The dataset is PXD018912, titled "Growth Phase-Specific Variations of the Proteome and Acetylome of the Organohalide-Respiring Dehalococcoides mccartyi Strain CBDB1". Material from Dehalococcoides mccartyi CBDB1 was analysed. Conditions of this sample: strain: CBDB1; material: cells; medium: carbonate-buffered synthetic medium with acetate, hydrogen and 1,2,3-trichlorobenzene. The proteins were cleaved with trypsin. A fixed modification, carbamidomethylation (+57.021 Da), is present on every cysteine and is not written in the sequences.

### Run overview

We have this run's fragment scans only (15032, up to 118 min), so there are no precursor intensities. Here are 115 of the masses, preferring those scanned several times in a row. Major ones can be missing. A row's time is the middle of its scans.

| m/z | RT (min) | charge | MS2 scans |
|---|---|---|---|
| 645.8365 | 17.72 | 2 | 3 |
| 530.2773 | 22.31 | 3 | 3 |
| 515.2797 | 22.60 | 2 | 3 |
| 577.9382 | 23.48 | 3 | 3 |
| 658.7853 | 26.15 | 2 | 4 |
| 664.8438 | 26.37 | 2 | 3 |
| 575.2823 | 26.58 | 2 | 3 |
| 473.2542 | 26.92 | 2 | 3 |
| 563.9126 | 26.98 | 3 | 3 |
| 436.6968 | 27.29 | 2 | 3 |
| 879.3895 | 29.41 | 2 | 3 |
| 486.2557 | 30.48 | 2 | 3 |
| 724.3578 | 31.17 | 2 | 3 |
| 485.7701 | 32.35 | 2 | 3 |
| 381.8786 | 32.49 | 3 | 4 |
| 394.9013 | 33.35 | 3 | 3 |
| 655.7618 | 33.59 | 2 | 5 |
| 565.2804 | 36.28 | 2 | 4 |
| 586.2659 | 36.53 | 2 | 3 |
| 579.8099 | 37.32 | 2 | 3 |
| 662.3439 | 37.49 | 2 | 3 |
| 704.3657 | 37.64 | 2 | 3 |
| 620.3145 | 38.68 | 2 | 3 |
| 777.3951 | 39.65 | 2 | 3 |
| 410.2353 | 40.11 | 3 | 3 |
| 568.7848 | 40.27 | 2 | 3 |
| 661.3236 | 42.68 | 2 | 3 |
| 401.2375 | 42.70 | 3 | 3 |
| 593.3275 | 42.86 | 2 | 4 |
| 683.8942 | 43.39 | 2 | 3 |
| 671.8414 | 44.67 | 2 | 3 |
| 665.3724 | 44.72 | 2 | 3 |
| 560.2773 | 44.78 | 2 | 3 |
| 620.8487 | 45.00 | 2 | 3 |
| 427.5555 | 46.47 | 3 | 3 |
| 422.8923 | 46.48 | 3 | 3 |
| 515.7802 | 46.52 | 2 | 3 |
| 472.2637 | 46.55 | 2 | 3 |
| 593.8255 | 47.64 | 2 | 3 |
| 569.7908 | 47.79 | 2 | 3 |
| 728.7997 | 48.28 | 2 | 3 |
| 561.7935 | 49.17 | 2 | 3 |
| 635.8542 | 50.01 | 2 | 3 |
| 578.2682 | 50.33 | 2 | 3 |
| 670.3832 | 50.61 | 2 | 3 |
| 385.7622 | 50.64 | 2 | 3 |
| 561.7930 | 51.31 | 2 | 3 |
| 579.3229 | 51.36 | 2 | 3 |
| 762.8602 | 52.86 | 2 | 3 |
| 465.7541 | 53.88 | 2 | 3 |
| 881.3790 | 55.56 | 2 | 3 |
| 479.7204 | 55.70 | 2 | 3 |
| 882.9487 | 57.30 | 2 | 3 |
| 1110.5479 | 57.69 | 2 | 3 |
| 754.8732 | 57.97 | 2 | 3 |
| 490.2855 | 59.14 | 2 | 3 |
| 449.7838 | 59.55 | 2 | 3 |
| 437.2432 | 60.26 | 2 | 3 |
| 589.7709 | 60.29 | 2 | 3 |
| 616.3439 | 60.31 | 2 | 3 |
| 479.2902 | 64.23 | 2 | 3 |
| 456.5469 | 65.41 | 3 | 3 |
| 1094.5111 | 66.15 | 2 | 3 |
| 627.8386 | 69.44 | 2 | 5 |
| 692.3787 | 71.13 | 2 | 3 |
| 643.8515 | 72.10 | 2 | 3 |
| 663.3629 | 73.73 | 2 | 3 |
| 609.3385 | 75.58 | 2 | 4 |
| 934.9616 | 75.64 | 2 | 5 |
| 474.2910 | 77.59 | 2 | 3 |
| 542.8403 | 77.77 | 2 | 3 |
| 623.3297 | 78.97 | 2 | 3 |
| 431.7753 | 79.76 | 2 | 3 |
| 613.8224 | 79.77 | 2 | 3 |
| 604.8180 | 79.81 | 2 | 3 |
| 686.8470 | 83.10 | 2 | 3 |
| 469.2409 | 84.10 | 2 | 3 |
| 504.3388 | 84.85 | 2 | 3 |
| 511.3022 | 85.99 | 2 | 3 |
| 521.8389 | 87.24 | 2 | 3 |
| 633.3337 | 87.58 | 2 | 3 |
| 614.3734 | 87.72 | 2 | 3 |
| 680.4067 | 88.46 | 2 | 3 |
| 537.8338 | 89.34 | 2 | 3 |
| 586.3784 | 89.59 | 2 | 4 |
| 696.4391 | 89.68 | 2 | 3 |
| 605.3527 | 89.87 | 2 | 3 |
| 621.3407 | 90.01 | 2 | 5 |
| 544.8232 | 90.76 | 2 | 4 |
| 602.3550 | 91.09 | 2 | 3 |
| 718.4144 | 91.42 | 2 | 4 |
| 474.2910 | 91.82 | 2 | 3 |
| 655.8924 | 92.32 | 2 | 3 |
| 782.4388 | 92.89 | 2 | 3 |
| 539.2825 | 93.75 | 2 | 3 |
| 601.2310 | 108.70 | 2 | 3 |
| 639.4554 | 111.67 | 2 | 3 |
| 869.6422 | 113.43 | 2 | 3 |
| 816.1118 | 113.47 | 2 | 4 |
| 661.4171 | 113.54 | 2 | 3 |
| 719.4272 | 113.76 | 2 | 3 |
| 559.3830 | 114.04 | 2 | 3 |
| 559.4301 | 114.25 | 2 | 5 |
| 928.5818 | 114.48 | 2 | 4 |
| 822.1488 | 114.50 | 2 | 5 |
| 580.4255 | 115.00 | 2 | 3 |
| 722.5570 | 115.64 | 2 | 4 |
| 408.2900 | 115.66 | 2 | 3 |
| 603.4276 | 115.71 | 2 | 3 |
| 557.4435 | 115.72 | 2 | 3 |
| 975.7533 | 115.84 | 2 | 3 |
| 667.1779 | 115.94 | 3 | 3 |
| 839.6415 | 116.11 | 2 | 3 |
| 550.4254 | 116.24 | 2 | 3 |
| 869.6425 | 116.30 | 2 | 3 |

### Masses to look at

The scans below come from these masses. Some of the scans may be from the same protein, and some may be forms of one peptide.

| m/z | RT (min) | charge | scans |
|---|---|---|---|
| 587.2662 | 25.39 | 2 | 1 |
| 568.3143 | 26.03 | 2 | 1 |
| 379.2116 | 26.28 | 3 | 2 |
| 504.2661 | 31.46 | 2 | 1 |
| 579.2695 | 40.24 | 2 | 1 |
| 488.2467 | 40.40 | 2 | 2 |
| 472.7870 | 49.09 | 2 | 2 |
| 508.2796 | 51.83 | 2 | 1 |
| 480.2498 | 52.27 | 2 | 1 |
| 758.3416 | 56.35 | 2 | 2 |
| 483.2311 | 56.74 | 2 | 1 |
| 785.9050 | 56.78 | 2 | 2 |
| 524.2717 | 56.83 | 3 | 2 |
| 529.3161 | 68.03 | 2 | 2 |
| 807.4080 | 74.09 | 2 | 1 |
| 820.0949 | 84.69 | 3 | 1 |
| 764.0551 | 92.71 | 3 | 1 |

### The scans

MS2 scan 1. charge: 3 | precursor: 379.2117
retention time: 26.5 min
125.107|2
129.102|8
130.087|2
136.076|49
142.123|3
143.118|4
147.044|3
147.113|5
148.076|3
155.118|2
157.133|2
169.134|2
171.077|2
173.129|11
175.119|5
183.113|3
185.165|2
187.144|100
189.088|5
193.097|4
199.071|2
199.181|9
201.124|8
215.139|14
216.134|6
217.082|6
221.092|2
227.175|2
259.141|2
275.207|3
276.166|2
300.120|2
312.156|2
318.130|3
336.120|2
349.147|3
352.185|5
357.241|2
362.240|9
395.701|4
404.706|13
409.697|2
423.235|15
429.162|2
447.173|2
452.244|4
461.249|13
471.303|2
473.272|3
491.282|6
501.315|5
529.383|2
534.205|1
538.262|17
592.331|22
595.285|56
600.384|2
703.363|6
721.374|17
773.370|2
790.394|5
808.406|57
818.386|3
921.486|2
Fragment ions: y1+ +K at 147.113, y2+ +K at 275.207, y3+ +S at 362.240, y4+ +E at 491.282, y5+ +T at 592.331, y6+ +E at 721.374, y7+ +S at 808.406, y7++ at 404.706, y8+ +L at 921.486, y8++ at 461.249, b2+ +TL at 215.139, y1-H2O+ at 129.102, y1-NH3+ at 130.087, y4-H2O+ at 473.272, y6-H2O+ at 703.363, y6-H2O++ at 352.185, y7-H2O+ at 790.394, y7-H2O++ at 395.701, y8-H2O++ at 452.244, a2+ at 187.144, int LS-CO at 173.129, int LS-H2O at 183.113, int SE-CO at 189.088, int SE-H2O at 199.071, int LL-CO at 199.181, int LS at 201.124, int SK at 216.134, int SE at 217.082, int LL at 227.175, int SET-H2O at 300.120, int SET at 318.130, int SETE at 447.173
Peptide matches:
1. TLLSETESKK [99%]
Source protein: Acetyl-CoA synthetase (cbdbA1077, A0A916KMQ7)

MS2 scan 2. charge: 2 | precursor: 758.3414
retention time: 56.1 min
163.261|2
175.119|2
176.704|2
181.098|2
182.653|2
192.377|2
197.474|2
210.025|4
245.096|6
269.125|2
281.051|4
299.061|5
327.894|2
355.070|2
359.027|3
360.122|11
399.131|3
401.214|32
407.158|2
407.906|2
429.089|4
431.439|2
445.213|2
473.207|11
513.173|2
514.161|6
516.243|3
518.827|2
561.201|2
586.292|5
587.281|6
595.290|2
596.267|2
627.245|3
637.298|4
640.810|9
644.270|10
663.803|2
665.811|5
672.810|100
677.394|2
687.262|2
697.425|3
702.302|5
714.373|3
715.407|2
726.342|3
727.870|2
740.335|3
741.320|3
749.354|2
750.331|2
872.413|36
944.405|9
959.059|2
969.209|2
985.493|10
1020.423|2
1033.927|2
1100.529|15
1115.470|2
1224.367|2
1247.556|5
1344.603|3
Fragment ions: y1+ +R at 175.119, y3+ +PE at 401.214, y4+ +D at 516.243, y5+ +A at 587.281, y6+ +D at 702.302, y8+ +LG at 872.413, y9+ +I at 985.493, y10+ +D at 1100.529, y11+ +M[Oxidation] at 1247.556, y12+ +P at 1344.603, y12++ at 672.810, b3+ +GNP at 269.125, b6+ +M[Oxidation]DI at 644.270, b11+ at 1115.470, y7-H2O+ at 741.320, y12-CH4SO++ at 640.810, y12-H2O++ at 663.803, b4-NH3+ at 399.131, b5-H2O+ at 513.173, b5-NH3+ at 514.161, b6-NH3+ at 627.245, b7-NH3+ at 740.335, p-CH4SO++ at 726.342, int PM[Oxidation] at 245.096, int PM[Oxidation]D at 360.122, int PM[Oxidation]DI at 473.207, int PM[Oxidation]DIL at 586.292
Peptide matches:
1. GNPM[Oxidation]DILGDADPER [99%]
Source protein: Acetyl-CoA synthetase (cbdbA1077, A0A916KMQ7)

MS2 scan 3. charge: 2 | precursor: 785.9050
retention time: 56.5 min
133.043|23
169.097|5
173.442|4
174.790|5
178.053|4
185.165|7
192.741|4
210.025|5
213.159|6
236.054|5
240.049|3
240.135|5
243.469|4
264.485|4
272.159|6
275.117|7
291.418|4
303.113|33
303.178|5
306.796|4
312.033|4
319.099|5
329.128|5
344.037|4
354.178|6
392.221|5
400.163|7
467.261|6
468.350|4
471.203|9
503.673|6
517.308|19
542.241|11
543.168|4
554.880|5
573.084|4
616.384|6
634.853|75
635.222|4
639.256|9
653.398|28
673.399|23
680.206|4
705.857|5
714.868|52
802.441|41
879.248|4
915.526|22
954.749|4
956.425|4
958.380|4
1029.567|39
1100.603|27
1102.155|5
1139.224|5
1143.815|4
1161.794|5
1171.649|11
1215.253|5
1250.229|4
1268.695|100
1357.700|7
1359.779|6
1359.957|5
Fragment ions: y2+ +QR at 303.178, y4+ +TL at 517.308, y5+ +V at 616.384, y6+ +G at 673.399, y7+ +E at 802.441, y8+ +I at 915.526, y9+ +N at 1029.567, y10+ +A at 1100.603, y11+ +A at 1171.649, y12+ +P at 1268.695, y12++ at 634.853, y13++ +C at 714.868, b3+ +AAC at 303.113, b4+ +P at 400.163, b5+ +A at 471.203, b6+ +A at 542.241, y13-H2O++ at 705.857, b7-NH3+ at 639.256, a3+ at 275.117, int PA at 169.097, int PAA at 240.135, int ACP at 329.128, int PAAN at 354.178, int PAANI at 467.261, immonium C(cam) at 133.043
Peptide matches:
1. AACPAANIEGVTLQR [99%]
Source protein: Acetyl-CoA synthetase (cbdbA1077, A0A916KMQ7)

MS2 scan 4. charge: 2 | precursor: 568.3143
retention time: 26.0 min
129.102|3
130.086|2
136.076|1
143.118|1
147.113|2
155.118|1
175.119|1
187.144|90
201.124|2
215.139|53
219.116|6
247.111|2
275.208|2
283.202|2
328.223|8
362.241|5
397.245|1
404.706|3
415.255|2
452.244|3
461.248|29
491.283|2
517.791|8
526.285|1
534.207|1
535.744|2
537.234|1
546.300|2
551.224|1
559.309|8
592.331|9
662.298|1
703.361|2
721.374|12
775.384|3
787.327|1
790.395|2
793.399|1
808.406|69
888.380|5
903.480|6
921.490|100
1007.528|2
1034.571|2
The same neutral mass as scan 1, at another charge. Recurring here: scan 1's y3+, y4+, y5+, y6+, y7+, y7++, y8+ and y8++.
Fragment ions: y1+ +K at 147.113, y2+ +K at 275.208, y3+ +S at 362.241, y4+ +E at 491.283, y5+ +T at 592.331, y6+ +E at 721.374, y7+ +S at 808.406, y7++ at 404.706, y8+ +L at 921.490, y8++ at 461.248, y9+ +L at 1034.571, y9++ at 517.791, b2+ +TL at 215.139, b3+ +L at 328.223, b4+ +S at 415.255, y1-H2O+ at 129.102, y1-NH3+ at 130.086, y6-H2O+ at 703.361, y7-H2O+ at 790.395, y8-H2O+ at 903.480, y8-H2O++ at 452.244, b4-H2O+ at 397.245, b5-H2O+ at 526.285, a2+ at 187.144, p-H2O++ at 559.309, int LS at 201.124
Peptide matches:
1. TLLSETESKK [99%]
Source protein: Acetyl-CoA synthetase (cbdbA1077, A0A916KMQ7)

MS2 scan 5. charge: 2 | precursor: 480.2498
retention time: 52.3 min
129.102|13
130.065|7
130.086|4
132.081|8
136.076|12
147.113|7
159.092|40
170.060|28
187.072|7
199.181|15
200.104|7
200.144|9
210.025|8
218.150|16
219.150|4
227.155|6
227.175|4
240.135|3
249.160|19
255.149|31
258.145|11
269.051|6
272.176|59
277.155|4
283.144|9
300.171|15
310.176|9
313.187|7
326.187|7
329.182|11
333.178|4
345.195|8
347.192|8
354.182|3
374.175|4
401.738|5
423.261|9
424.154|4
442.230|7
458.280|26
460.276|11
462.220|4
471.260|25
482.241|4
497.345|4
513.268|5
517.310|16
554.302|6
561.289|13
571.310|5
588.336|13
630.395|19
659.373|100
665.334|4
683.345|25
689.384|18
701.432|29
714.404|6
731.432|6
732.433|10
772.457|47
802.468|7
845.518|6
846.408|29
Fragment ions: y1+ +K at 147.113, y2+ +Y at 310.176, y3+ +L at 423.261, y4+ +M at 554.302, y5+ +E at 683.345, y6+ +Y at 846.408, b2+ +IY at 277.155, y1-H2O+ at 129.102, y1-NH3+ at 130.086, y5-H2O+ at 665.334, a2+ at 249.160, immonium Y at 136.076
Peptide matches:
1. IYEMLYK [90%]
Source protein: Acetyl-CoA synthetase (cbdbA1077, A0A916KMQ7)
Likely interfering peptide: WLAQIEAK, charge 2, m/z 479.77; its peaks: y2+ at 218.150, b2+ at 300.171, y3+ at 347.192, y4+ at 460.276, y5+ at 588.336, y6+ at 659.373, y7+ at 772.457

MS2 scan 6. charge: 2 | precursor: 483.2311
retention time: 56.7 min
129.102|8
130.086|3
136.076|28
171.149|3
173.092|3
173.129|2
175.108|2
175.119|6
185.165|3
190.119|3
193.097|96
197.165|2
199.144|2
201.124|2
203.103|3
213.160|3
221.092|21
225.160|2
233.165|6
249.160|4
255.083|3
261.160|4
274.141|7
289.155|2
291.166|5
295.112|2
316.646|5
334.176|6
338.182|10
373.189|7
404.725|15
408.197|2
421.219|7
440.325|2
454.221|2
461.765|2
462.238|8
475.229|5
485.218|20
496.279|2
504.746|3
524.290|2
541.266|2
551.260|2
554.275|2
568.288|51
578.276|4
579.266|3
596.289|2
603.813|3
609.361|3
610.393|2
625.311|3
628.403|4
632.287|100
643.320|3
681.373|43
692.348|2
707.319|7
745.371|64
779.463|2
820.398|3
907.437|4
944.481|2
Fragment ions: y1+ +R at 175.119, y2+ +Y at 338.182, y3+ +M[Oxidation] at 485.218, y4+ +F at 632.287, y4++ at 316.646, y5+ +I at 745.371, y5++ at 373.189, b2+ +GY at 221.092, b3+ +I at 334.176, y3-CH4SO+ at 421.219, y4-CH4SO+ at 568.288, y5-CH4SO+ at 681.373, a2+ at 193.097, int IF-CO at 233.165, int IF at 261.160, int FM[Oxidation] at 295.112, int IFM[Oxidation] at 408.197, immonium Y at 136.076
Peptide matches:
1. GYIFM[Oxidation]YR [99%]
Source protein: Acetyl-CoA synthetase (cbdbA1077, A0A916KMQ7)
Likely interfering peptide: KIVVTSLEM[Oxidation]FHK, charge 3, m/z 483.27; its peaks: b4+ at 440.325, y4+ at 578.276, b6+ at 628.403, y5+ at 707.319, y6+ at 820.398, y7+ at 907.437

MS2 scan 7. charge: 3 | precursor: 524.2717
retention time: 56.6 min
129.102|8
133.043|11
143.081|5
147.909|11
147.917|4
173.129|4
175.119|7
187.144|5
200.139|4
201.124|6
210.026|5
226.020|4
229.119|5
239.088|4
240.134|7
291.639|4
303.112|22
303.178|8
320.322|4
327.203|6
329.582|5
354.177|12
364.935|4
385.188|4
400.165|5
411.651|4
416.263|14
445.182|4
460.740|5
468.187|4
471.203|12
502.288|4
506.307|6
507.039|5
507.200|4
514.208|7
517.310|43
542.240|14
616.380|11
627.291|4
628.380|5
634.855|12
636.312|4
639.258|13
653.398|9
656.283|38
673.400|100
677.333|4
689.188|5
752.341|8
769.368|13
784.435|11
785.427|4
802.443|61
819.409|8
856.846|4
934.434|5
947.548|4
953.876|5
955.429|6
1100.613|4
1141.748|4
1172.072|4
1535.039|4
The same neutral mass as scan 3, at another charge and at about the same time. Recurring here: that scan's b6+, y2+, y4+, y5+, y6+, y7+, y10+ and y12++.
Fragment ions: y1+ +R at 175.119, y2+ +Q at 303.178, y3+ +L at 416.263, y4+ +T at 517.310, y5+ +V at 616.380, y6+ +G at 673.400, y7+ +E at 802.443, y10+ +ANI at 1100.613, y12++ +PA at 634.855, b2+ +AA at 143.081, b3+ +C at 303.112, b4+ +P at 400.165, b5+ +A at 471.203, b6+ +A at 542.240, b7+ +N at 656.283, b8+ +I at 769.368, b10+ +EG at 955.429, y7-H2O+ at 784.435, b7-NH3+ at 639.258, b8-NH3+ at 752.341, int VT-CO at 173.129, int VT at 201.124, int PAA at 240.134, int PAAN at 354.177, immonium C(cam) at 133.043
Peptide matches:
1. AACPAANIEGVTLQR [99%]
Source protein: Acetyl-CoA synthetase (cbdbA1077, A0A916KMQ7)

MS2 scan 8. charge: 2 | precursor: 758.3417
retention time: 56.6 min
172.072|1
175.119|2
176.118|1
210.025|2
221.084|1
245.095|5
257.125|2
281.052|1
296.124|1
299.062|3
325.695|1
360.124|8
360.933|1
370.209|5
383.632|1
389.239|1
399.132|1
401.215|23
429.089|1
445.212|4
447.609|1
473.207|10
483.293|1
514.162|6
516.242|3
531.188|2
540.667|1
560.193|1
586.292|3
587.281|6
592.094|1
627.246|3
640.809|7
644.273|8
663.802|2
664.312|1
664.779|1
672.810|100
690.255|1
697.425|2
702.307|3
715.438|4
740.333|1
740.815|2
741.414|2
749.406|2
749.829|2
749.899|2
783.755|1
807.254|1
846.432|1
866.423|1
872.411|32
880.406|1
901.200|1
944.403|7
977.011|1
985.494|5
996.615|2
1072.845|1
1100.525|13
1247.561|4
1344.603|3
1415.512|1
The same precursor as scan 2. Recurring here: that scan's y5+, y6+, y8+, y9+, y10+, y11+, y12+ and y12++.
Fragment ions: y1+ +R at 175.119, y3+ +PE at 401.215, y4+ +D at 516.242, y5+ +A at 587.281, y6+ +D at 702.307, y8+ +LG at 872.411, y9+ +I at 985.494, y10+ +D at 1100.525, y11+ +M[Oxidation] at 1247.561, y12+ +P at 1344.603, y12++ at 672.810, b2+ +GN at 172.072, b5+ +PM[Oxidation]D at 531.188, b6+ +I at 644.273, y12-CH4SO++ at 640.809, y12-H2O++ at 663.802, b4-NH3+ at 399.132, b5-NH3+ at 514.162, b6-NH3+ at 627.246, b7-NH3+ at 740.333, p-NH3++ at 749.829, int PM[Oxidation] at 245.095, int PM[Oxidation]D at 360.124, int PM[Oxidation]DI at 473.207, int PM[Oxidation]DIL at 586.292
Peptide matches:
1. GNPM[Oxidation]DILGDADPER [99%]
Source protein: Acetyl-CoA synthetase (cbdbA1077, A0A916KMQ7)

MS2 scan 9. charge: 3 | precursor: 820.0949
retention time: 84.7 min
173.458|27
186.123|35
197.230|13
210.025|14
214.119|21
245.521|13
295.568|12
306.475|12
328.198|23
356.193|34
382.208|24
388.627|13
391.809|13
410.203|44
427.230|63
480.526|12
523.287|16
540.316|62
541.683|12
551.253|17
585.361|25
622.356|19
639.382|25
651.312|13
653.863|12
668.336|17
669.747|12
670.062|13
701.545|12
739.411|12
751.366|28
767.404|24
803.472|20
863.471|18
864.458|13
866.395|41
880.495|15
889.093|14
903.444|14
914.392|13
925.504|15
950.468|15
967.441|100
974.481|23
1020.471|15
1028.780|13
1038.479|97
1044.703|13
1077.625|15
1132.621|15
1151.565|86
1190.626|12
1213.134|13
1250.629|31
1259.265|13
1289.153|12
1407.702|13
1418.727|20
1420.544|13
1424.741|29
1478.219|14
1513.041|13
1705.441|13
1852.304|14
Fragment ions: y4+ at 551.253, y6+ +SL at 751.366, y7+ +D at 866.395, y8+ +T at 967.441, y9+ +A at 1038.479, y10+ +L at 1151.565, y11+ +V at 1250.629, y13+ +PA at 1418.727, b4+ at 356.193, b5+ +A at 427.230, b6+ +I at 540.316, b7+ +V at 639.382, b10+ +TNA at 925.504, y8-CH4SO+ at 903.444, y9-CH4SO+ at 974.481, y9-H2O+ at 1020.471, y19-H2O++ at 950.468, b5-NH3+ at 410.203, b6-NH3+ at 523.287, b7-NH3+ at 622.356, b14-NH3+ at 1190.626, a4+ at 328.198
Peptide matches:
1. GANLAIVTNAGGPAVLATDSLM[Oxidation]EQK at M+1 [99%]
Source protein: Acetyl-CoA synthetase (cbdbA1077, A0A916KMQ7)

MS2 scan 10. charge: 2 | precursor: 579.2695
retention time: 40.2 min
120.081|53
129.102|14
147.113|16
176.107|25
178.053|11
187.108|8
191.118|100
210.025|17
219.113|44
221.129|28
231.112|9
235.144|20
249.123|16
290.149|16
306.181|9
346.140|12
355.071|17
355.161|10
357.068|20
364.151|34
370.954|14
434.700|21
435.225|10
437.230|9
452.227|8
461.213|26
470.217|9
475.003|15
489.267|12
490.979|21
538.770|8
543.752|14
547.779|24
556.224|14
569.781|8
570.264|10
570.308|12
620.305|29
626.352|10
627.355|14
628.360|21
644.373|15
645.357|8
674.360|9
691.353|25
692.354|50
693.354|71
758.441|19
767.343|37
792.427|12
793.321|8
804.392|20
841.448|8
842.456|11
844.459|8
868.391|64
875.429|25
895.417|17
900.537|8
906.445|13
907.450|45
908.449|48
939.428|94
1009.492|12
Fragment ions: y1+ +K at 147.113, y4+ +ENV at 489.267, y5+ +M at 620.305, y6+ +M[Oxidation] at 767.343, y7+ +T at 868.391, y7++ at 434.700, y8+ +A at 939.428, y8++ at 470.217, y9++ +F at 543.752, b2+ +AF at 219.113, b3+ +A at 290.149, y1-H2O+ at 129.102, y7-CH4SO+ at 804.392, y8-CH4SO+ at 875.429, y8-H2O++ at 461.213, a2+ at 191.118, p-H2O++ at 570.264, immonium F at 120.081
Peptide matches:
1. AFATM[Oxidation]MENVK [95%]
Source protein: Acetyl-CoA synthetase (cbdbA1077, A0A916KMQ7)

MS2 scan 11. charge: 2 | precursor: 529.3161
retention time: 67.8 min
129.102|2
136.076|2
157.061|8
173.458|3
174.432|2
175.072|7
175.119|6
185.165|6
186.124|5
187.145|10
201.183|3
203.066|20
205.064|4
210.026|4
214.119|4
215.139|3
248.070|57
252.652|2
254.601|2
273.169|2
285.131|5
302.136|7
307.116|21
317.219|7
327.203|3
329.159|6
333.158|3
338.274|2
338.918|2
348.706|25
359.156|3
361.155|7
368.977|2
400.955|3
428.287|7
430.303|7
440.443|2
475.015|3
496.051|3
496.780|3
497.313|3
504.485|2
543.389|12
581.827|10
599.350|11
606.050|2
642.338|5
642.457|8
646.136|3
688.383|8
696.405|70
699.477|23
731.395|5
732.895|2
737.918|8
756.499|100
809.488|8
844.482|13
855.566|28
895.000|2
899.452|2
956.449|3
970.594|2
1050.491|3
Fragment ions: y3+ +GLK at 317.219, y4+ +L at 430.303, y5+ +I at 543.389, y6+ +V at 642.457, y7+ +G at 699.477, y8+ +G at 756.499, y9+ +V at 855.566, y9++ at 428.287, y10+ +D at 970.594, b2+ +SD at 203.066, b3+ +V at 302.136, b4+ +G at 359.156, y1-H2O+ at 129.102, a2+ at 175.072, int VGG at 214.119, int GGVI at 327.203
Peptide matches:
1. SDVGGVILGLK [99%]
Source protein: Acetyl-CoA synthetase (cbdbA1077, A0A916KMQ7)

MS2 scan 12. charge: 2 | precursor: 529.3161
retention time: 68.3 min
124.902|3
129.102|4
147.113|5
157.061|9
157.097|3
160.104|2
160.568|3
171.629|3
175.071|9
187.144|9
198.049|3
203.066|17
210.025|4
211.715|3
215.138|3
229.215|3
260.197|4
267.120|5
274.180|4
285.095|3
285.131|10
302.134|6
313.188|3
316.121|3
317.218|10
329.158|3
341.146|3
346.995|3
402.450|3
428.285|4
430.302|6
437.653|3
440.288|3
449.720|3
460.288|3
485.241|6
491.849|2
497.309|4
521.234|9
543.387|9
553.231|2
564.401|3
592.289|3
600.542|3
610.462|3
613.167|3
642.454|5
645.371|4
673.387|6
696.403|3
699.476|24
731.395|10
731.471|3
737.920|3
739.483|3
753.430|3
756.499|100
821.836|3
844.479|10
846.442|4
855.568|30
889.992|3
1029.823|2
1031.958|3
The same precursor as scan 11. Recurring here: that scan's y3+, y4+, y5+, y6+, y7+, y8+, y9+ and y9++.
Fragment ions: y1+ +K at 147.113, y2+ +L at 260.197, y3+ +G at 317.218, y4+ +L at 430.302, y5+ +I at 543.387, y6+ +V at 642.454, y7+ +G at 699.476, y8+ +G at 756.499, y9+ +V at 855.568, y9++ at 428.285, b2+ +SD at 203.066, b3+ +V at 302.134, y1-H2O+ at 129.102, b4-H2O+ at 341.146, a2+ at 175.071, int VG at 157.097, int VGGV at 313.188
Peptide matches:
1. SDVGGVILGLK [99%]
Source protein: Acetyl-CoA synthetase (cbdbA1077, A0A916KMQ7)

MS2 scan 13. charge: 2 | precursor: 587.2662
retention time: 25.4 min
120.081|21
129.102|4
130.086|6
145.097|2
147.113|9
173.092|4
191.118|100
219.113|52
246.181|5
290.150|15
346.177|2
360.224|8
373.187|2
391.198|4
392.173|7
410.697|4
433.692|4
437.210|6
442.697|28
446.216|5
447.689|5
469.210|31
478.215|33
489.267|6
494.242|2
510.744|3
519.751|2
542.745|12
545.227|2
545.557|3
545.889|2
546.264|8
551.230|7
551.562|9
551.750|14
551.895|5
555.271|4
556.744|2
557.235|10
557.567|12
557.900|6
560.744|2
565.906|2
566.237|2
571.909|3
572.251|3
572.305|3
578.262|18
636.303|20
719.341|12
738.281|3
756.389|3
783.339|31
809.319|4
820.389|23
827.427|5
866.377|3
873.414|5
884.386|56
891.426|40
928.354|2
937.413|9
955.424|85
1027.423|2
Against scan 10, the neutral mass is about 15.99 Da heavier. Recurring here: that scan's b2+, b3+, y1+ and y4+. Moved by the same mass, divided by the ion's charge: that scan's y5+ to 636.303, y6+ to 783.339, y7+ to 884.386, y7++ to 442.697, y8+ to 955.424.
Fragment ions: y1+ +K at 147.113, y2+ +V at 246.181, y3+ +N at 360.224, y4+ +E at 489.267, y5+ +M[Oxidation] at 636.303, y6+ +M[Oxidation] at 783.339, y6++ at 392.173, y7+ +T at 884.386, y7++ at 442.697, y8+ +A at 955.424, y8++ at 478.215, y9++ +F at 551.750, b2+ +AF at 219.113, b3+ +A at 290.150, b4+ +T at 391.198, b8+ at 928.354, b9+ +V at 1027.423, y1-H2O+ at 129.102, y1-NH3+ at 130.086, y5-CH4SO+ at 572.305, y6-CH4SO+ at 719.341, y7-CH4SO+ at 820.389, y7-H2O+ at 866.377, y7-CH4SO++ at 410.697, y7-H2O++ at 433.692, y8-CH4SO+ at 891.426, y8-H2O+ at 937.413, y8-CH4SO++ at 446.216, y8-H2O++ at 469.210, y9-CH4SO++ at 519.751, y9-H2O++ at 542.745, b4-H2O+ at 373.187, a2+ at 191.118, p-CH4SO++ at 555.271, p-H2O++ at 578.262, int AT-CO at 145.097, int AT at 173.092, immonium F at 120.081
Peptide matches:
1. AFATM[Oxidation]M[Oxidation]ENVK [99%]
Source protein: Acetyl-CoA synthetase (cbdbA1077, A0A916KMQ7)

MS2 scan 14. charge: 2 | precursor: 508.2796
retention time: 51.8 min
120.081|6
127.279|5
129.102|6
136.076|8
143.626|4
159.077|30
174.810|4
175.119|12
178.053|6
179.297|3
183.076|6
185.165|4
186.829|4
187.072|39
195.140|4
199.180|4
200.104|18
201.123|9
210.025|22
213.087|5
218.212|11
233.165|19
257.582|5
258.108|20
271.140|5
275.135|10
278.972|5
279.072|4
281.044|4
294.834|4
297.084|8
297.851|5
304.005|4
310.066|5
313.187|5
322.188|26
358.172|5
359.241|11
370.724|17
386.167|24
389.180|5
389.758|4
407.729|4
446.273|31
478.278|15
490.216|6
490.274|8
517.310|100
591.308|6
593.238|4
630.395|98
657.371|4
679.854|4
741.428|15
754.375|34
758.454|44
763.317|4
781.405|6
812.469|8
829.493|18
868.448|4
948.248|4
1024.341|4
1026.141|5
Fragment ions: y1+ +R at 175.119, y3+ +AL at 359.241, y4+ +S at 446.273, y5+ +A at 517.310, y6+ +I at 630.395, y7+ +Q at 758.454, y8+ +A at 829.493, b2+ +DA at 187.072, b3+ +A at 258.108, b4+ +Q at 386.167, y7-NH3+ at 741.428, y7-H2O++ at 370.724, y8-NH3+ at 812.469, a2+ at 159.077, a4+ at 358.172, int AQ at 200.104, int AAQ at 271.140, int AQI at 313.187
Peptide matches:
1. DAAQIASALR [99%]
Source protein: Acetyl-CoA synthetase (cbdbA1077, A0A916KMQ7)

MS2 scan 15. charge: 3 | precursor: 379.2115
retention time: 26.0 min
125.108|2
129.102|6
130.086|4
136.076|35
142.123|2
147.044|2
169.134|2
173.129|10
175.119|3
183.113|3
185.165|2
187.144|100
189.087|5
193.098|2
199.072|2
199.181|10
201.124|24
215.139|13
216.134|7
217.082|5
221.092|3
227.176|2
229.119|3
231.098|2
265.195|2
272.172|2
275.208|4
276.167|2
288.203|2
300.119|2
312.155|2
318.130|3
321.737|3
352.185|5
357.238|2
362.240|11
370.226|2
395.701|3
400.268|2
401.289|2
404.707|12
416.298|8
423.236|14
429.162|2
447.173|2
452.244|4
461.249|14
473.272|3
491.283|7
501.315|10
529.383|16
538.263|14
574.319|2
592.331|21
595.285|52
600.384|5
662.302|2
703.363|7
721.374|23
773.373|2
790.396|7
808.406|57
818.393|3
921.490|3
Same precursor as scan 1. The peaks in common include that scan's y3+, y4+, y5+, y6+, y7+, y7++, y8+ and y8++.
Fragment ions: y2+ +KK at 275.208, y3+ +S at 362.240, y4+ +E at 491.283, y5+ +T at 592.331, y6+ +E at 721.374, y7+ +S at 808.406, y7++ at 404.707, y8+ +L at 921.490, y8++ at 461.249, b2+ +TL at 215.139, y1-H2O+ at 129.102, y1-NH3+ at 130.086, y4-H2O+ at 473.272, y5-H2O+ at 574.319, y6-H2O+ at 703.363, y6-H2O++ at 352.185, y7-H2O+ at 790.396, y7-H2O++ at 395.701, y8-H2O++ at 452.244, a2+ at 187.144, int LS-CO at 173.129, int LS-H2O at 183.113, int SE-CO at 189.087, int SE-H2O at 199.072, int LL-CO at 199.181, int LS at 201.124, int SK at 216.134, int SE at 217.082, int LL at 227.176, int ET at 231.098, int SET-H2O at 300.119, int SET at 318.130, int SETE at 447.173
Peptide matches:
1. TLLSETESKK [99%]
Source protein: Acetyl-CoA synthetase (cbdbA1077, A0A916KMQ7)

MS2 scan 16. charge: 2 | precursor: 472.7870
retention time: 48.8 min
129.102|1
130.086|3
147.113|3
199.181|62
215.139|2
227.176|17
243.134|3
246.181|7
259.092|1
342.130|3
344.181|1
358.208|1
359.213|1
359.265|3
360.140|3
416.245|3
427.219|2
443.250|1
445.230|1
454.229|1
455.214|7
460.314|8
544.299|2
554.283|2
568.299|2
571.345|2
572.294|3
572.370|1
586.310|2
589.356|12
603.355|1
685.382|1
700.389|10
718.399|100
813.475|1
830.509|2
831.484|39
Fragment ions: y1+ +K at 147.113, y2+ +V at 246.181, y3+ +L at 359.265, y4+ +T at 460.314, y5+ +E at 589.356, y6+ +E at 718.399, y7+ +L at 831.484, y7++ at 416.245, b2+ +LL at 227.176, b5+ +EET at 586.310, y1-H2O+ at 129.102, y1-NH3+ at 130.086, y5-H2O+ at 571.345, y6-H2O+ at 700.389, y7-H2O+ at 813.475, b5-H2O+ at 568.299, a2+ at 199.181, int TL at 215.139, int LE at 243.134, int EE at 259.092, int EET-H2O at 342.130, int ETL at 344.181, int EET at 360.140, int ETLV at 443.250
Peptide matches:
1. LLEETLVK [99%]
Source protein: Acetyl-CoA synthetase (cbdbA1077, A0A916KMQ7)

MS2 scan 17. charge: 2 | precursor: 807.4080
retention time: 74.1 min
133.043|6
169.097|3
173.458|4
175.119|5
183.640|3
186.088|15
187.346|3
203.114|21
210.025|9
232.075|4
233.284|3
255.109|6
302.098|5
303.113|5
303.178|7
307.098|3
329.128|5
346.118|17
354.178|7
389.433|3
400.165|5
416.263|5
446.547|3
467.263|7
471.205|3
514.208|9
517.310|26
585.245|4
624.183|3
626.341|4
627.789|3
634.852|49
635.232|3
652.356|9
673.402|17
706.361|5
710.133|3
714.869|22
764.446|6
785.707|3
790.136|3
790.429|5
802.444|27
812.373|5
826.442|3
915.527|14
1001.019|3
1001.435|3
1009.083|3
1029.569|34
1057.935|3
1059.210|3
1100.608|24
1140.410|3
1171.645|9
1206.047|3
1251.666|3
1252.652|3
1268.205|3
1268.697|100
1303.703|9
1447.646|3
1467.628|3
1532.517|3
Relative to scan 3, the neutral mass is about 43.01 Da heavier. The peaks in common include scan 3's y7+, y8+, y9+, y10+, y11+, y12+, y12++ and y13++. Moved by the same mass: scan 3's b3+ to 346.118, b5+ to 514.208, b6+ to 585.245.
Fragment ions: y1+ +R at 175.119, y2+ +Q at 303.178, y3+ +L at 416.263, y4+ +T at 517.310, y6+ +GV at 673.402, y7+ +E at 802.444, y8+ +I at 915.527, y9+ +N at 1029.569, y10+ +A at 1100.608, y11+ +A at 1171.645, y12+ +P at 1268.697, y12++ at 634.852, y13++ +C at 714.869, b2+ +[Carbamyl]-AA at 186.088, b3+ +C at 346.118, b5+ +PA at 514.208, b6+ +A at 585.245, b8+ +NI at 812.373, y12-NH3+ at 1251.666, y12-NH3++ at 626.341, y13-NH3++ at 706.361, int PA at 169.097, int AC at 232.075, int ACP at 329.128, int PAAN at 354.178, int ACPA at 400.165, int PAANI at 467.263, immonium C(cam) at 133.043
Peptide matches:
1. [Carbamyl]-AACPAANIEGVTLQR [85%]
Source protein: Acetyl-CoA synthetase (cbdbA1077, A0A916KMQ7)

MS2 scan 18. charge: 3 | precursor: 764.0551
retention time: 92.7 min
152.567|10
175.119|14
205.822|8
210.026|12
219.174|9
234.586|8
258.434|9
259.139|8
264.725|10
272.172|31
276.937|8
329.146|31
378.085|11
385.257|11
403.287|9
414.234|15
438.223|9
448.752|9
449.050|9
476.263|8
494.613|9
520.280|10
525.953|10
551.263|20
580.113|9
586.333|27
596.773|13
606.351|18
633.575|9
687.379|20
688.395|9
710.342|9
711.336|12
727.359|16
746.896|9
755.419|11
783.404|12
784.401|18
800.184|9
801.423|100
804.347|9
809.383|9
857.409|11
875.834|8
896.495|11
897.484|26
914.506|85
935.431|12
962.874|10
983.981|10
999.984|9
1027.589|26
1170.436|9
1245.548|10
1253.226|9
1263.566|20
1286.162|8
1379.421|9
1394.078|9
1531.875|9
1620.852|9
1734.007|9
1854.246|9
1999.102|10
Fragment ions: y1+ +R at 175.119, y2+ +P at 272.172, y3+ +L at 385.257, y5+ +SN at 586.333, y6+ +T at 687.379, y7+ +N at 801.423, y8+ +L at 914.506, y9+ +I at 1027.589, b3+ +VDN at 329.146, b7+ at 727.359, b12+ at 1263.566, y7-H2O+ at 783.404, y7-NH3+ at 784.401, y8-H2O+ at 896.495, y8-NH3+ at 897.484, y8-H2O++ at 448.752, b7-NH3+ at 710.342, b8-NH3+ at 857.409, b12-H2O+ at 1245.548
Peptide matches:
1. VDNIGDLFSCAAILNTSNLPR [99%]
Source protein: Acetyl-CoA synthetase (cbdbA1077, A0A916KMQ7)

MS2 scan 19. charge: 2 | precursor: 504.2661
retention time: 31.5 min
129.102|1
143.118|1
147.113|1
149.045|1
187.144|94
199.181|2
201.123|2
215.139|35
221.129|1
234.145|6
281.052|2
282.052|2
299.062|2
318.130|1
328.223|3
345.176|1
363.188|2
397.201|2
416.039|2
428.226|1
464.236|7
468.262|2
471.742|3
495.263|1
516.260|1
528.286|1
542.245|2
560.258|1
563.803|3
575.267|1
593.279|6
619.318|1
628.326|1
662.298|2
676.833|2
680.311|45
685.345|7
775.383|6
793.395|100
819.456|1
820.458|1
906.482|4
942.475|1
Against scan 15, the neutral mass is about 128.10 Da lighter. Recurring here: scan 15's b2+. Moved by the same mass: that scan's y2+ to 147.113 (y1+ here), y3+ to 234.145 (y2+ here), y4+ to 363.188 (y3+ here), y5+ to 464.236 (y4+ here), y6+ to 593.279 (y5+ here).
Fragment ions: y1+ +K at 147.113, y2+ +S at 234.145, y3+ +E at 363.188, y4+ +T at 464.236, y5+ +E at 593.279, y6+ +S at 680.311, y7+ +L at 793.395, y7++ at 397.201, y8+ +L at 906.482, b2+ +TL at 215.139, b3+ +L at 328.223, y1-H2O+ at 129.102, y3-H2O+ at 345.176, y5-H2O+ at 575.267, y6-H2O+ at 662.298, y7-H2O+ at 775.383, a2+ at 187.144, p-H2O++ at 495.263, int LS at 201.123, int SET at 318.130
Peptide matches:
1. TLLSETESK [99%]
Source protein: Acetyl-CoA synthetase (cbdbA1077, A0A916KMQ7)

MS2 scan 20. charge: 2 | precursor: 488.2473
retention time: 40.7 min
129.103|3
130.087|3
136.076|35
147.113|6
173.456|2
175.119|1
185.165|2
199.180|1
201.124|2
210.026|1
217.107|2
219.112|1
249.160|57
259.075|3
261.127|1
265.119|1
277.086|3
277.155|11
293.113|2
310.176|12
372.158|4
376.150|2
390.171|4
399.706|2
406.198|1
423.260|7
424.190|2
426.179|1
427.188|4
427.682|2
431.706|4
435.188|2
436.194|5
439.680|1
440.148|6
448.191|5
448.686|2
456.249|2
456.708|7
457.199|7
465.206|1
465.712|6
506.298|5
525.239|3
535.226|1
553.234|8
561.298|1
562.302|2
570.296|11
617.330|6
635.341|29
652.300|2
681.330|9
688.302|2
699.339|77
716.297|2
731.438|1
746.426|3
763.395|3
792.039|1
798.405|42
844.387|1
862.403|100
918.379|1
Compared with scan 5, this peptide measures about 16.00 Da heavier. Shared peaks include scan 5's b2+, y1+, y2+ and y3+. Shifted by that mass: scan 5's y4+ to 570.296, y5+ to 699.339, y6+ to 862.403.
Fragment ions: y1+ +K at 147.113, y2+ +Y at 310.176, y3+ +L at 423.260, y4+ +M[Oxidation] at 570.296, y5+ +E at 699.339, y6+ +Y at 862.403, y6++ at 431.706, b2+ +IY at 277.155, b3+ +E at 406.198, b4+ +M[Oxidation] at 553.234, y1-H2O+ at 129.103, y1-NH3+ at 130.087, y4-CH4SO+ at 506.298, y5-CH4SO+ at 635.341, y5-H2O+ at 681.330, y6-CH4SO+ at 798.405, y6-H2O+ at 844.387, y6-CH4SO++ at 399.706, b4-H2O+ at 535.226, a2+ at 249.160, a4+ at 525.239, p-CH4SO++ at 456.249, int EM[Oxidation]-H2O at 259.075, int M[Oxidation]L at 261.127, int YE-CO at 265.119, int EM[Oxidation] at 277.086, int YE at 293.113, int EM[Oxidation]L-H2O at 372.158, int EM[Oxidation]L at 390.171, int M[Oxidation]LY at 424.190, int YEM[Oxidation] at 440.148, immonium Y at 136.076
Peptide matches:
1. IYEM[Oxidation]LYK [99%]
Source protein: Acetyl-CoA synthetase (cbdbA1077, A0A916KMQ7)

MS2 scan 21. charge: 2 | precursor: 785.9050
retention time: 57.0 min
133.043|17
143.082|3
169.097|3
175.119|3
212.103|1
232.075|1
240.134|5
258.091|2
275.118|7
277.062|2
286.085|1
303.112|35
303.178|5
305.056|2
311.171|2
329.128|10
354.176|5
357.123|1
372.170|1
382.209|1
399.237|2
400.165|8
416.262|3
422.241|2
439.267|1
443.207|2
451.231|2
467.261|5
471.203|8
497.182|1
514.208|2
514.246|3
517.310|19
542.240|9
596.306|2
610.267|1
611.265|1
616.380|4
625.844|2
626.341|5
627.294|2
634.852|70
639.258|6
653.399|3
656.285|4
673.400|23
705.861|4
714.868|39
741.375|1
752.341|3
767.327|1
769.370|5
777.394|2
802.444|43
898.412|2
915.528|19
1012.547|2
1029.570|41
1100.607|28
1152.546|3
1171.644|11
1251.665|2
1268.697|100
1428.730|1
Same precursor as scan 3. Shared peaks include that scan's y7+, y8+, y9+, y10+, y11+, y12+, y12++ and y13++.
Fragment ions: y1+ +R at 175.119, y2+ +Q at 303.178, y3+ +L at 416.262, y4+ +T at 517.310, y5+ +V at 616.380, y6+ +G at 673.400, y7+ +E at 802.444, y8+ +I at 915.528, y9+ +N at 1029.570, y10+ +A at 1100.607, y11+ +A at 1171.644, y12+ +P at 1268.697, y12++ at 634.852, y13+ +C at 1428.730, y13++ at 714.868, b2+ +AA at 143.082, b3+ +C at 303.112, b4+ +P at 400.165, b5+ +A at 471.203, b6+ +A at 542.240, b7+ +N at 656.285, b8+ +I at 769.370, b9+ +E at 898.412, y3-NH3+ at 399.237, y9-NH3+ at 1012.547, y12-NH3+ at 1251.665, y12-H2O++ at 625.844, y12-NH3++ at 626.341, y13-H2O++ at 705.861, y14-H2O++ at 741.375, b7-NH3+ at 639.258, b8-NH3+ at 752.341, a3+ at 275.118, a4+ at 372.170, a5+ at 443.207, a6+ at 514.246, p-NH3++ at 777.394, int PA at 169.097, int AC at 232.075, int PAA at 240.134, int CP at 258.091, int ACP at 329.128, int PAAN at 354.176, int PAANI at 467.261, int PAANIE at 596.306, immonium C(cam) at 133.043
Peptide matches:
1. AACPAANIEGVTLQR [99%]
Source protein: Acetyl-CoA synthetase (cbdbA1077, A0A916KMQ7)

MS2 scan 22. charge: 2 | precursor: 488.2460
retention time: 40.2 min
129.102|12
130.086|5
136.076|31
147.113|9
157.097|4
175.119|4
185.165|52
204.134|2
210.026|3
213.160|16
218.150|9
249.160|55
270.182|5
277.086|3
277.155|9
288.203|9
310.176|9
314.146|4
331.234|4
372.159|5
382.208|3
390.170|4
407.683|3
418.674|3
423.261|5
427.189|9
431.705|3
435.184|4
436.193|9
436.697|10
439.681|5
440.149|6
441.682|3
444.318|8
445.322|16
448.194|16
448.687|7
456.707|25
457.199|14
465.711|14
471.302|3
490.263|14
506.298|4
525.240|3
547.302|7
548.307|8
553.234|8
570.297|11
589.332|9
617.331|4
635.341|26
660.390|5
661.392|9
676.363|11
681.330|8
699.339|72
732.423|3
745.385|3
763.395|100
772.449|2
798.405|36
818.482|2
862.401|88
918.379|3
The same precursor as scan 20. Recurring here: that scan's b4+, y1+, y2+, y3+, y4+, y5+, y6+ and y6++.
Fragment ions: y1+ +K at 147.113, y2+ +Y at 310.176, y3+ +L at 423.261, y4+ +M[Oxidation] at 570.297, y5+ +E at 699.339, y6+ +Y at 862.401, y6++ at 431.705, b2+ +IY at 277.155, b4+ +EM[Oxidation] at 553.234, y1-H2O+ at 129.102, y1-NH3+ at 130.086, y4-CH4SO+ at 506.298, y5-CH4SO+ at 635.341, y5-H2O+ at 681.330, y6-CH4SO+ at 798.405, a2+ at 249.160, a4+ at 525.240, int EM[Oxidation]L-H2O at 372.159, int EM[Oxidation]L at 390.170, int YEM[Oxidation] at 440.149, immonium Y at 136.076
Peptide matches:
1. IYEM[Oxidation]LYK [99%]
Source protein: Acetyl-CoA synthetase (cbdbA1077, A0A916KMQ7)

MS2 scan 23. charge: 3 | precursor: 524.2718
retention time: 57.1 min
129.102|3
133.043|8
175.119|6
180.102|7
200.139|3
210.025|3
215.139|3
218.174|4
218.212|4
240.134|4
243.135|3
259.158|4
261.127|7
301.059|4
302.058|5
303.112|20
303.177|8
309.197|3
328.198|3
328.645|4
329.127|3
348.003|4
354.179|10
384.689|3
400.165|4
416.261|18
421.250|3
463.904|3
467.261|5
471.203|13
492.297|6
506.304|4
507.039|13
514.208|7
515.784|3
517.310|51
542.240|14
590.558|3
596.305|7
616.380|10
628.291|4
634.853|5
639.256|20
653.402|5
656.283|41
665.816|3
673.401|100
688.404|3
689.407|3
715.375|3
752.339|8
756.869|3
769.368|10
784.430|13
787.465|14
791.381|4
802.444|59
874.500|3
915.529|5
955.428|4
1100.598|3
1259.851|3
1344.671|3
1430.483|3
Same precursor as scan 7. Recurring here: that scan's y2+, y3+, y4+, y5+, y6+, y7+, y10+ and y12++.
Fragment ions: y1+ +R at 175.119, y2+ +Q at 303.177, y3+ +L at 416.261, y4+ +T at 517.310, y4++ at 259.158, y5+ +V at 616.380, y6+ +G at 673.401, y7+ +E at 802.444, y8+ +I at 915.529, y10+ +AN at 1100.598, y12++ +PA at 634.853, b3+ +AAC at 303.112, b4+ +P at 400.165, b5+ +A at 471.203, b6+ +A at 542.240, b7+ +N at 656.283, b8+ +I at 769.368, b10+ +EG at 955.428, y6-H2O++ at 328.198, y7-H2O+ at 784.430, b7-NH3+ at 639.256, b8-NH3+ at 752.339, a7+ at 628.291, int TL at 215.139, int PAA at 240.134, int IE at 243.135, int ACP at 329.127, int PAAN at 354.179, int PAANI at 467.261, int PAANIE at 596.305, immonium C(cam) at 133.043
Peptide matches:
1. AACPAANIEGVTLQR [99%]
Source protein: Acetyl-CoA synthetase (cbdbA1077, A0A916KMQ7)

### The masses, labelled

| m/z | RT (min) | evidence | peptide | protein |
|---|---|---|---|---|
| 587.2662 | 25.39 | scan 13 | AFATM[Oxidation]M[Oxidation]ENVK | Acetyl-CoA synthetase (A0A916KMQ7) |
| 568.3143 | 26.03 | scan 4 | TLLSETESKK | Acetyl-CoA synthetase (A0A916KMQ7) |
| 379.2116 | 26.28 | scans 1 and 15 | TLLSETESKK | Acetyl-CoA synthetase (A0A916KMQ7) |
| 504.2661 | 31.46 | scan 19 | TLLSETESK | Acetyl-CoA synthetase (A0A916KMQ7) |
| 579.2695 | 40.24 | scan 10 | AFATM[Oxidation]MENVK | Acetyl-CoA synthetase (A0A916KMQ7) |
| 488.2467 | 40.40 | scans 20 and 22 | IYEM[Oxidation]LYK | Acetyl-CoA synthetase (A0A916KMQ7) |
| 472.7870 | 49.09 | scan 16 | LLEETLVK | Acetyl-CoA synthetase (A0A916KMQ7) |
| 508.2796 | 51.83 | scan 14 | DAAQIASALR | Acetyl-CoA synthetase (A0A916KMQ7) |
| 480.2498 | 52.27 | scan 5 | IYEMLYK | Acetyl-CoA synthetase (A0A916KMQ7) |
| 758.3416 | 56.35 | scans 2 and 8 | GNPM[Oxidation]DILGDADPER | Acetyl-CoA synthetase (A0A916KMQ7) |
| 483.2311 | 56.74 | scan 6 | GYIFM[Oxidation]YR | Acetyl-CoA synthetase (A0A916KMQ7) |
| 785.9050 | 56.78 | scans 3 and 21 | AACPAANIEGVTLQR | Acetyl-CoA synthetase (A0A916KMQ7) |
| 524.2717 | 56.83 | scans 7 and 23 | AACPAANIEGVTLQR | Acetyl-CoA synthetase (A0A916KMQ7) |
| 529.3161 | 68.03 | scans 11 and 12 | SDVGGVILGLK | Acetyl-CoA synthetase (A0A916KMQ7) |
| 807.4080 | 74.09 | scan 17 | [Carbamyl]-AACPAANIEGVTLQR | Acetyl-CoA synthetase (A0A916KMQ7) |
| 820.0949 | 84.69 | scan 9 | GANLAIVTNAGGPAVLATDSLM[Oxidation]EQK at M+1 | Acetyl-CoA synthetase (A0A916KMQ7) |
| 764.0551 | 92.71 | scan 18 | VDNIGDLFSCAAILNTSNLPR | Acetyl-CoA synthetase (A0A916KMQ7) |

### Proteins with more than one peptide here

- Scans 1, 2, 3, 4, 5, 6, 7, 8, 9, 10, 11, 12, 13, 14, 15, 16, 17, 18, 19, 20, 21, 22 and 23: 12 peptides of Acetyl-CoA synthetase (cbdbA1077, A0A916KMQ7). These scans cover residues 278-323, 348-361, 442-448, 487-496, 516-525, 541-551, 559-583, 642-648 and 660-667 of its 891 residues.